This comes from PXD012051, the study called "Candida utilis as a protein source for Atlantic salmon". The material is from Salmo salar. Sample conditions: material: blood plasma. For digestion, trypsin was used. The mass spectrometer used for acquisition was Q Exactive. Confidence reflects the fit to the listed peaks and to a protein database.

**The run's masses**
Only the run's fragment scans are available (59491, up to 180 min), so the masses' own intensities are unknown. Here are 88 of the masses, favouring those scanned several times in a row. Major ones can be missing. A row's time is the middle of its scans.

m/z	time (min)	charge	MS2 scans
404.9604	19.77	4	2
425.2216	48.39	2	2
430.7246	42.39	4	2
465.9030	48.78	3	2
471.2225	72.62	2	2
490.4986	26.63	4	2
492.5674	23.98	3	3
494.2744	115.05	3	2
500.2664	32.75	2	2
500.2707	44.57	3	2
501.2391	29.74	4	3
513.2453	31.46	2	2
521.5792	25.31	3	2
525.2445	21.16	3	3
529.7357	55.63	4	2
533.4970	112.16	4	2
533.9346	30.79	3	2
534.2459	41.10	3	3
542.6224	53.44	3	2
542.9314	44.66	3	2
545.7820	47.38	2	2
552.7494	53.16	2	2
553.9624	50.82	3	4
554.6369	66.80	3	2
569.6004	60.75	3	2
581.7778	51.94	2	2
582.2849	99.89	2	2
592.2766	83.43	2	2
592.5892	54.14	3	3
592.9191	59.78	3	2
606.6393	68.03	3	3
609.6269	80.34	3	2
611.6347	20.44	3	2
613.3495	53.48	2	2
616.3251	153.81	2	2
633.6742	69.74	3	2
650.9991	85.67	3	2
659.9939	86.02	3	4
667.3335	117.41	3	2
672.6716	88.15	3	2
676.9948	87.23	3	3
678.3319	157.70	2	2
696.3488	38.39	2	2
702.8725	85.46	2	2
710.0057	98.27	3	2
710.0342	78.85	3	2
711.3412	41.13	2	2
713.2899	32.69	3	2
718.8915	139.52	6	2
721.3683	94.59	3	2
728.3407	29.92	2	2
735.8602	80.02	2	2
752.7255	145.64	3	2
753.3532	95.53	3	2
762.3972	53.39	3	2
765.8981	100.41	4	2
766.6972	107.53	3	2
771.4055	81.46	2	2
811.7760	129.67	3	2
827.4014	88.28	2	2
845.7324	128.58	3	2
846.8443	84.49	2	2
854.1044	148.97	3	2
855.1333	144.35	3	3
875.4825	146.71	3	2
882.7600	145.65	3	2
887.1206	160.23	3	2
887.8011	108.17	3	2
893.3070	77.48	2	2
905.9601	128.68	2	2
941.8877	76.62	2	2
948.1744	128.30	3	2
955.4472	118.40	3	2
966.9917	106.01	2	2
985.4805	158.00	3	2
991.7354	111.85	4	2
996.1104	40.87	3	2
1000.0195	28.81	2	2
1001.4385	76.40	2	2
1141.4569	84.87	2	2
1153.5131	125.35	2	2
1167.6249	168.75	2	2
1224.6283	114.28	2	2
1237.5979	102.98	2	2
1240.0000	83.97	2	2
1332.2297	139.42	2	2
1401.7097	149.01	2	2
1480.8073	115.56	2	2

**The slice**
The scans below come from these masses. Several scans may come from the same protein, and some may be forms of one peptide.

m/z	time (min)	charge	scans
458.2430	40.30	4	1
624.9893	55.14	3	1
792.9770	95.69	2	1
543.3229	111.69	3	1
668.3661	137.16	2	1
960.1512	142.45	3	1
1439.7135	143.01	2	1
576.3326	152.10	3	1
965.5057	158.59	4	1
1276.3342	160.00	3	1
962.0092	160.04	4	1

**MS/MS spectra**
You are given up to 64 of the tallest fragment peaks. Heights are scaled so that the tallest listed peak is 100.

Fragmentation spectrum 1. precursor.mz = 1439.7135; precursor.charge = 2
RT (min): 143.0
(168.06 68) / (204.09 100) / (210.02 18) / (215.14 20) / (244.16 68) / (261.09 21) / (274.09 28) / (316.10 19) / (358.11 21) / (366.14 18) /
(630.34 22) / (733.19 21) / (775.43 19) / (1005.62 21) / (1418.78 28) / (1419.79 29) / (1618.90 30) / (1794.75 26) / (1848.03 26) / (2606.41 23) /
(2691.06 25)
Ion assignments:
244.16 y2
630.34 y6
1418.78 y13
1618.90 y15
261.09 b2
1419.79 y13+i
Likeliest peptide: MENPLTC(cam)GEEVSITIQYAIVGETVPK
Certainty: 0.60
Next best: nothing close
Source protein: Alpha-2-macroglobulin (LOC106580921, A0A1S3NRT6), if the peptide is right

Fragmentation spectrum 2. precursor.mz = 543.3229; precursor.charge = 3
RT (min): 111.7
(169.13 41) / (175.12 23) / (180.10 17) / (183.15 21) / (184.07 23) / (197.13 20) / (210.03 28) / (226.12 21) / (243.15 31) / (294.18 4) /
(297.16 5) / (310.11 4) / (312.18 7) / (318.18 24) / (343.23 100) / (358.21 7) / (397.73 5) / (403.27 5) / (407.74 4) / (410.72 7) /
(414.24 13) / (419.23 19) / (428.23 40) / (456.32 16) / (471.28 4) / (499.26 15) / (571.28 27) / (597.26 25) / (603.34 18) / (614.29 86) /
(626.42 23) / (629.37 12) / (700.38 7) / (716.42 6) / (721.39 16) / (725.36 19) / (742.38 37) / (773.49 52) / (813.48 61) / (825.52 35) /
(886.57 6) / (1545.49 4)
Ion assignments:
343.23 y3
456.32 y4
626.42 y6
773.49 y7
886.57 y8
428.23 b3
499.26 b4
614.29 b5
742.38 b6
597.26 b5-NH3
725.36 b6-NH3
419.23 b7-H2O^2
169.13 internal-PV-CO
197.13 internal-PV
318.18 internal-IFG
Likeliest peptide: (carb)-RLDADKIFGLLPVK
Certainty: 0.85
Next best: nothing close
Source protein: Alpha-2-macroglobulin (LOC106580921, A0A1S3NRT6)

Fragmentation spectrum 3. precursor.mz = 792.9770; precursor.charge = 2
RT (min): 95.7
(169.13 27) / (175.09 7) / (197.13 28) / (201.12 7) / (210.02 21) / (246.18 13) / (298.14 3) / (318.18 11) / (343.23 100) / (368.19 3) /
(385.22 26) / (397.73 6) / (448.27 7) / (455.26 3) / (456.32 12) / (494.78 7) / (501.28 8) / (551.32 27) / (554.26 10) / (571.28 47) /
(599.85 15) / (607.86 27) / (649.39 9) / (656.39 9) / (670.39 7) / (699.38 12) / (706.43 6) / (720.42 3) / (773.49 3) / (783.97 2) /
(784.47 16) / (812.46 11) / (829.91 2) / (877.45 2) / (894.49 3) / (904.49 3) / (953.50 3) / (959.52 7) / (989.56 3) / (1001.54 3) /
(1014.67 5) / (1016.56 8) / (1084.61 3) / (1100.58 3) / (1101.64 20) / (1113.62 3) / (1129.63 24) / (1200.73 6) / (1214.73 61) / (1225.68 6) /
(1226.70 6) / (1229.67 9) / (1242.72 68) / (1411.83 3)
Relative to scan 2, this peptide measures about 43.01 Da lighter. Shared peaks include that scan's y3, y4 and y7. Moved by the same mass: that scan's b3 to 385.22, b5 to 571.28, b6 to 699.38.
Ion assignments:
246.18 y2
343.23 y3
456.32 y4
773.49 y7
1014.67 y9
1200.73 y11
385.22 b3
571.28 b5
699.38 b6
812.46 b7
959.52 b8
1016.56 b9
1129.63 b10
1242.72 b11
670.39 b12^2
649.39 y12-H2O^2
1411.83 y13-NH3
368.19 b3-NH3
554.26 b5-NH3
397.73 b7-H2O^2
1225.68 b11-NH3
1101.64 a10
1214.73 a11
783.97 precursor-H2O^2
784.47 precursor-NH3^2
169.13 internal-PV-CO
197.13 internal-PV
318.18 internal-IFG
Likeliest peptide: RLDADKIFGLLPVK
Certainty: 0.99
Next best: nothing close
Source protein: Alpha-2-macroglobulin (LOC106580921, A0A1S3NRT6)

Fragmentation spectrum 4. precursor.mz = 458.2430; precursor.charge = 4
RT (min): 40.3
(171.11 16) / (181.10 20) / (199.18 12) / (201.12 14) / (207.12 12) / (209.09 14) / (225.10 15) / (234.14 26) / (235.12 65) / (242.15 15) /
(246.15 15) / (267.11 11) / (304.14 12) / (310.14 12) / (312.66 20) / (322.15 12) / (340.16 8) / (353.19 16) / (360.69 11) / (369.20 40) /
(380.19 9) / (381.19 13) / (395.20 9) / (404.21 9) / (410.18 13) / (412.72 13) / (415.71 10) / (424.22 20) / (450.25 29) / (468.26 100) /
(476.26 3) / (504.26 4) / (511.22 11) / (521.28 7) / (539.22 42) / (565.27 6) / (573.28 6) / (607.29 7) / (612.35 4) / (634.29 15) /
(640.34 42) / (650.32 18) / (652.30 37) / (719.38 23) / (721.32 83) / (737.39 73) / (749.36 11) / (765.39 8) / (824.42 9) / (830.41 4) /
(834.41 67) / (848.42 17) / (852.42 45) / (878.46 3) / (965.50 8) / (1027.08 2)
Ion assignments:
234.14 y2
468.26 y4
640.34 y6
737.39 y7
369.20 y7^2
410.18 b4
539.22 b5
652.30 b6
852.42 b8
965.50 b9
353.19 y3-H2O
450.25 y4-H2O
521.28 y5-H2O
719.38 y7-H2O
360.69 y7-NH3^2
848.42 y8-NH3
424.22 y8-H2O^2
634.29 b6-H2O
721.32 b7-H2O
834.41 b8-H2O
511.22 a5
824.42 a8
201.12 internal-LS
207.12 internal-PH-CO
225.10 internal-HS
235.12 internal-PH
242.15 internal-IQ
267.11 internal-HE
322.15 internal-PHS
380.19 internal-HEL
Likeliest peptide: SGQHELSLIQPTAPHSK
Certainty: 0.99
Next best: nothing close
Source protein: Alpha-2-macroglobulin (LOC106580921, A0A1S3NRT6)

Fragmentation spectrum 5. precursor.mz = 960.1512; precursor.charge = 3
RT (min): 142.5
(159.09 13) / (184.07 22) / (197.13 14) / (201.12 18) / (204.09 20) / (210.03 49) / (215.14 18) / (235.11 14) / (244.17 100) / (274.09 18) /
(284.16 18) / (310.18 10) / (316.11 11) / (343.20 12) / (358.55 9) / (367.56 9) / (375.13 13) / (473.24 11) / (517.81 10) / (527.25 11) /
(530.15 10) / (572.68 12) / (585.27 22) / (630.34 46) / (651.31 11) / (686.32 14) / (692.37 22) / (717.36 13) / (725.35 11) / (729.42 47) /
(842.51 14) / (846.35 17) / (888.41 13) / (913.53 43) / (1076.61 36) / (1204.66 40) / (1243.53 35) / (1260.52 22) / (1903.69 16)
Ion assignments:
244.17 y2
630.34 y6
729.42 y7
842.51 y8
913.53 y9
1076.61 y10
1204.66 y11
375.13 b3
585.27 b5
686.32 b6
846.35 b7
1260.52 b11
197.13 internal-VP
201.12 internal-SI
215.14 internal-LT
235.11 internal-YA
343.20 internal-TIQ
Likeliest peptide: MENPLTC(cam)GEEVSITIQYAIVGETVPK
Certainty: 0.90
Next best: nothing close
Source protein: Alpha-2-macroglobulin (LOC106580921, A0A1S3NRT6)

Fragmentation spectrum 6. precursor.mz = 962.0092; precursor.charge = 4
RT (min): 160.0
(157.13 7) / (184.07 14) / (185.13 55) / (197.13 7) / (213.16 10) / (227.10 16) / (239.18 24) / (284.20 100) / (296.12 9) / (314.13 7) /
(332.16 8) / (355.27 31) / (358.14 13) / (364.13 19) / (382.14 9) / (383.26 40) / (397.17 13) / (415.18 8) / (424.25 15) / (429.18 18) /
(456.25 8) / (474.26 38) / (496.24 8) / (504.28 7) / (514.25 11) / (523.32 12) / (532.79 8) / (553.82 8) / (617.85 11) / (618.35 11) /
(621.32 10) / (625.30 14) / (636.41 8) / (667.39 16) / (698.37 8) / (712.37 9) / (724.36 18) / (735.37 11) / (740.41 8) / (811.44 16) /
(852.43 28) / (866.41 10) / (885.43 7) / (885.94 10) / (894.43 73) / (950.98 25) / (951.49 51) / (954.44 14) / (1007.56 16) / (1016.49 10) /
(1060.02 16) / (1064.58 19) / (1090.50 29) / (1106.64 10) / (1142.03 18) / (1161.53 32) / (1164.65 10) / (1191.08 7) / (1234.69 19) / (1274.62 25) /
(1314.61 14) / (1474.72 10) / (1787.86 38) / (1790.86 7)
Ion assignments:
474.26 y4
621.32 y5
735.37 y6
866.41 y7
1090.50 y9
1161.53 y10
1274.62 y11
1787.86 y16
894.43 y16^2
950.98 y17^2
185.13 b2
284.20 b3
383.26 b4
740.41 b7
811.44 b8
1007.56 b10
1106.64 b11
1234.69 b12
456.25 y4-H2O
885.43 y16-H2O^2
157.13 a2
355.27 a4
197.13 internal-VP
213.16 internal-VL
227.10 internal-PE
296.12 internal-PSE-H2O
314.13 internal-PSE
358.14 internal-PEM
415.18 internal-PSET
424.25 internal-PVVQ
429.18 internal-PEMA
514.25 internal-PSETV
523.32 internal-PVVQV
625.30 internal-PEMAPV
636.41 internal-PVVQVL
Likeliest peptide: LAVVPEMAPVVQVLVYSM(ox)LPSETVIAHSMNFPTEK as its M+2 isotope
Certainty: 0.90
Next best: nothing close
Source protein: Alpha-2-macroglobulin (LOC106580921, A0A1S3NRT6)

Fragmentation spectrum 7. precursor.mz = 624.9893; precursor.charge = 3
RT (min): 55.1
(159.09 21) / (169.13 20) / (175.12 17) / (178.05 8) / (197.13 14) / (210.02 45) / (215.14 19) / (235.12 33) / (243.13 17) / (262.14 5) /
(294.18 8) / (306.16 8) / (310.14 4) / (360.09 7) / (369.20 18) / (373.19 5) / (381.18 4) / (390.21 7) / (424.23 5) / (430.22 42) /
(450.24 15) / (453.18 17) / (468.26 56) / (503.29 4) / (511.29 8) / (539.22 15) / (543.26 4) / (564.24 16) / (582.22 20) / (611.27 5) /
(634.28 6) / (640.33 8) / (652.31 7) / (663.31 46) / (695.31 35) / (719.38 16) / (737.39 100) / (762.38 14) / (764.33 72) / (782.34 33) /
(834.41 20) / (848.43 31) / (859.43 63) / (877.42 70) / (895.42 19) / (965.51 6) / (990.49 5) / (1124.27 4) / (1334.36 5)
Against scan 4, this peptide measures about 43.00 Da heavier. Shared peaks include scan 4's y4, y6, y7 and y7^2. Shifted by that mass: that scan's b4 to 453.18, b5 to 582.22, b6 to 695.31, b8 to 895.42.
Ion assignments:
468.26 y4
640.33 y6
737.39 y7
369.20 y7^2
453.18 b4
582.22 b5
695.31 b6
782.34 b7
895.42 b8
450.24 y4-H2O
719.38 y7-H2O
848.43 y8-NH3
764.33 b7-H2O
877.42 b8-H2O
990.49 b9-H2O
215.14 internal-EL-CO
235.12 internal-PH
243.13 internal-EL
306.16 internal-APH
Likeliest peptide: (carb)-SGQHELSLIQPTAPHSK
Certainty: 0.80
Next best: nothing close
Source protein: Alpha-2-macroglobulin (LOC106580921, A0A1S3NRT6), if the peptide is right

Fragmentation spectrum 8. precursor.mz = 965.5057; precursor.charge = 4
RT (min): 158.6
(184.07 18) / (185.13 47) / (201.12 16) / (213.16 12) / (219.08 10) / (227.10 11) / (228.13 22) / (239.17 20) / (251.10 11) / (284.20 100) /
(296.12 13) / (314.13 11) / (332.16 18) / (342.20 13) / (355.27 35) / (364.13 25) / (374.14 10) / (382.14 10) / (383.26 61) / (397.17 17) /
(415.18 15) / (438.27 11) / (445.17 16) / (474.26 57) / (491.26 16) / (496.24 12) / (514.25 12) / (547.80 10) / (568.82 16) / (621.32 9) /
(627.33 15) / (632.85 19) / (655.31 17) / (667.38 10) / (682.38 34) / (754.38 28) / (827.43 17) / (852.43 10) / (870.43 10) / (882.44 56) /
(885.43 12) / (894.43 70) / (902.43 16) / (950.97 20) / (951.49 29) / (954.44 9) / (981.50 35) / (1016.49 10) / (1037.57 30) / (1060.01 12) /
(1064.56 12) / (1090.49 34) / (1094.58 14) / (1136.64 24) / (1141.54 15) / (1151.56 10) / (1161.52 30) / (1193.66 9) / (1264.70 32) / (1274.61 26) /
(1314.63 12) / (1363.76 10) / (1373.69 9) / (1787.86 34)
Ion assignments:
474.26 y4
621.32 y5
1090.49 y9
1161.52 y10
1274.61 y11
1373.69 y12
1787.86 y16
894.43 y16^2
950.97 y17^2
1016.49 y18^2
1060.01 y19^2
1141.54 y20^2
185.13 b2
284.20 b3
383.26 b4
827.43 b8
885.43 y16-H2O^2
355.27 a4
201.12 internal-TV
213.16 internal-VL
219.08 internal-M(ox)A
227.10 internal-PE
228.13 internal-VQ
251.10 internal-YS
296.12 internal-PSE-H2O
314.13 internal-PSE
332.16 internal-SML
364.13 internal-YSM-H2O
374.14 internal-PEM(ox)
382.14 internal-YSM
415.18 internal-PSET
445.17 internal-PEM(ox)A
514.25 internal-PSETV
627.33 internal-PSETVI
Likeliest peptide: LAVVPEM(ox)AP(ox)VVQVLVYSMLPSETVIAHSMNFPTEK
Certainty: 0.50
Next best: LAVVPEM(ox)APVVQVLVYSM(ox)LPSETVIAHSMNFPTEK 0.35; LAVVP(ox)EM(ox)APVVQVLVYSMLPSETVIAHSMNFPTEK 0.05
Source protein: Alpha-2-macroglobulin (LOC106580921, A0A1S3NRT6)

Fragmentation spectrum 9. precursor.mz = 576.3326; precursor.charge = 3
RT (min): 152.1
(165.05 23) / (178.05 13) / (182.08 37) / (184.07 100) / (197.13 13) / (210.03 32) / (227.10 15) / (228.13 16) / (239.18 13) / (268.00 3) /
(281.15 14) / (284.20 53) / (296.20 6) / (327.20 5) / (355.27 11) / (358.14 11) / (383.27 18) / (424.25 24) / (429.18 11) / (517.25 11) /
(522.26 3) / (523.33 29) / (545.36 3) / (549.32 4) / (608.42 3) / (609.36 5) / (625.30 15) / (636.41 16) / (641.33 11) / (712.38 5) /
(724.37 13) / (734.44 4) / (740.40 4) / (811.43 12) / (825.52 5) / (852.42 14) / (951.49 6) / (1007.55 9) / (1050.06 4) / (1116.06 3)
Ion assignments:
182.08 y1
281.15 y2
284.20 b3
383.27 b4
609.36 b6
740.40 b7
811.43 b8
1007.55 b10
355.27 a4
296.20 internal-VVP
327.20 internal-VVQ
358.14 internal-PEM
424.25 internal-PVVQ
429.18 internal-PEMA
523.33 internal-PVVQV
625.30 internal-PEMAPV
636.41 internal-PVVQVL
Likeliest peptide: LAVVPEMAPVVQVLVY
Certainty: 0.99
Next best: nothing close
Source protein: Alpha-2-macroglobulin (LOC106580921, A0A1S3NRT6)

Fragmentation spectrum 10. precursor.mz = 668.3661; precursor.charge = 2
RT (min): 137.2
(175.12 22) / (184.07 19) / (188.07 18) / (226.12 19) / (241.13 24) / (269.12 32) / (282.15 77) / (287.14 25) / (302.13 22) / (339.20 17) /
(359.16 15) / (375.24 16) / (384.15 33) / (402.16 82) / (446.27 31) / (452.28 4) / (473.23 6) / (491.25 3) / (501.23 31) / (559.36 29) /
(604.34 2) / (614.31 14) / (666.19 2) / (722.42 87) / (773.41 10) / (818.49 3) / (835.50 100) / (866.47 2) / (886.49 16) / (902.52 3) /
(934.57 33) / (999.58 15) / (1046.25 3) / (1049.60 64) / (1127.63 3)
Ion assignments:
175.12 y1
375.24 y3
446.27 y4
559.36 y5
722.42 y6
835.50 y7
934.57 y8
1049.60 y9
188.07 b2
287.14 b3
402.16 b4
501.23 b5
614.31 b6
269.12 b3-H2O
384.15 b4-H2O
473.23 a5
302.13 internal-SVD
491.25 internal-DVLY
Likeliest peptide: (carb)-GSVDVLYLALSR
Certainty: 0.45
Next best: (carb)-GSVDVIYLALSR 0.45
Source protein: Alpha-2-macroglobulin (LOC106580921, A0A1S3NRT6)

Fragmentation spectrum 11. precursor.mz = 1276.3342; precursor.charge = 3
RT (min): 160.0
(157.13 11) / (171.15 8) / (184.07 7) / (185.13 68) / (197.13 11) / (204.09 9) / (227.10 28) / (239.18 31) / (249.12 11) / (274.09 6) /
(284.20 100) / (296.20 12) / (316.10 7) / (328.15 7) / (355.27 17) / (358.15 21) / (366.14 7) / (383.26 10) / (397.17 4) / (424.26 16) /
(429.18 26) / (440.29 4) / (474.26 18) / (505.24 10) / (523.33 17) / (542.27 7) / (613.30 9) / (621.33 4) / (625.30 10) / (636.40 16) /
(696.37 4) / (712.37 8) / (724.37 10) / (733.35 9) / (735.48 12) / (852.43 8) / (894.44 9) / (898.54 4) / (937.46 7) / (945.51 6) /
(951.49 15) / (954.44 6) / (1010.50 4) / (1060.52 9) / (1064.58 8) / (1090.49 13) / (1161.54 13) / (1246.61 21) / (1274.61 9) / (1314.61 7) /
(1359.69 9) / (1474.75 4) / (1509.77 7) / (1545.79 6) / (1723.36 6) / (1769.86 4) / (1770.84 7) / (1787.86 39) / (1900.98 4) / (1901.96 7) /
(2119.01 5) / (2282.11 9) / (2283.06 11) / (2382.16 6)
Relative to scan 9, this peptide measures about 2100.00 Da heavier. The peaks in common include that scan's b3 and b4. Moved by the same mass: scan 9's y1 to 2282.11 (y20 here).
Ion assignments:
474.26 y4
621.33 y5
1090.49 y9
1161.54 y10
1274.61 y11
1474.75 y13
1787.86 y16
894.44 y16^2
1900.98 y17
2119.01 y19
2282.11 y20
185.13 b2
284.20 b3
383.26 b4
1769.86 y16-H2O
1770.84 y16-NH3
157.13 a2
355.27 a4
197.13 internal-VP
227.10 internal-PE
296.20 internal-VVP
328.15 internal-PTE
358.15 internal-PEM
424.26 internal-PVVQ
429.18 internal-PEMA
440.29 internal-VQVL
523.33 internal-PVVQV
625.30 internal-PEMAPV
Likeliest peptide: LAVVPEMAPVVQVLVYSMLPSETVIAHSMNFPTEK
Certainty: 0.90
Next best: nothing close
Source protein: Alpha-2-macroglobulin (LOC106580921, A0A1S3NRT6)

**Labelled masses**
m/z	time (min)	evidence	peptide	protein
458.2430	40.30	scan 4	SGQHELSLIQPTAPHSK	Alpha-2-macroglobulin (A0A1S3NRT6)
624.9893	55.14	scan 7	(carb)-SGQHELSLIQPTAPHSK (uncertain)	Alpha-2-macroglobulin (A0A1S3NRT6), if the peptide is right
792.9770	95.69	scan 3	RLDADKIFGLLPVK	Alpha-2-macroglobulin (A0A1S3NRT6)
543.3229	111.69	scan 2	(carb)-RLDADKIFGLLPVK	Alpha-2-macroglobulin (A0A1S3NRT6)
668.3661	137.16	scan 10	(carb)-GSVDVLYLALSR (I or L uncertain)	Alpha-2-macroglobulin (A0A1S3NRT6)
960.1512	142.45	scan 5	MENPLTC(cam)GEEVSITIQYAIVGETVPK	Alpha-2-macroglobulin (A0A1S3NRT6)
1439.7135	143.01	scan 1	MENPLTC(cam)GEEVSITIQYAIVGETVPK (uncertain)	Alpha-2-macroglobulin (A0A1S3NRT6), if the peptide is right
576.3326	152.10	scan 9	LAVVPEMAPVVQVLVY	Alpha-2-macroglobulin (A0A1S3NRT6)
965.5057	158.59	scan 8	LAVVPEM(ox)AP(ox)VVQVLVYSMLPSETVIAHSMNFPTEK (site uncertain)	Alpha-2-macroglobulin (A0A1S3NRT6)
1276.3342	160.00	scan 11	LAVVPEMAPVVQVLVYSMLPSETVIAHSMNFPTEK	Alpha-2-macroglobulin (A0A1S3NRT6)
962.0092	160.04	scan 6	LAVVPEMAPVVQVLVYSM(ox)LPSETVIAHSMNFPTEK as its M+2 isotope	Alpha-2-macroglobulin (A0A1S3NRT6)

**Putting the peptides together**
- Scans 2, 3, 4, 5, 6, 8, 9, 10 and 11: 6 peptides of Alpha-2-macroglobulin (LOC106580921, A0A1S3NRT6). These scans cover residues 453-469, 479-516, 544-578 and 628-641 of its 1461 residues. Scans 1 and 7 may belong here too.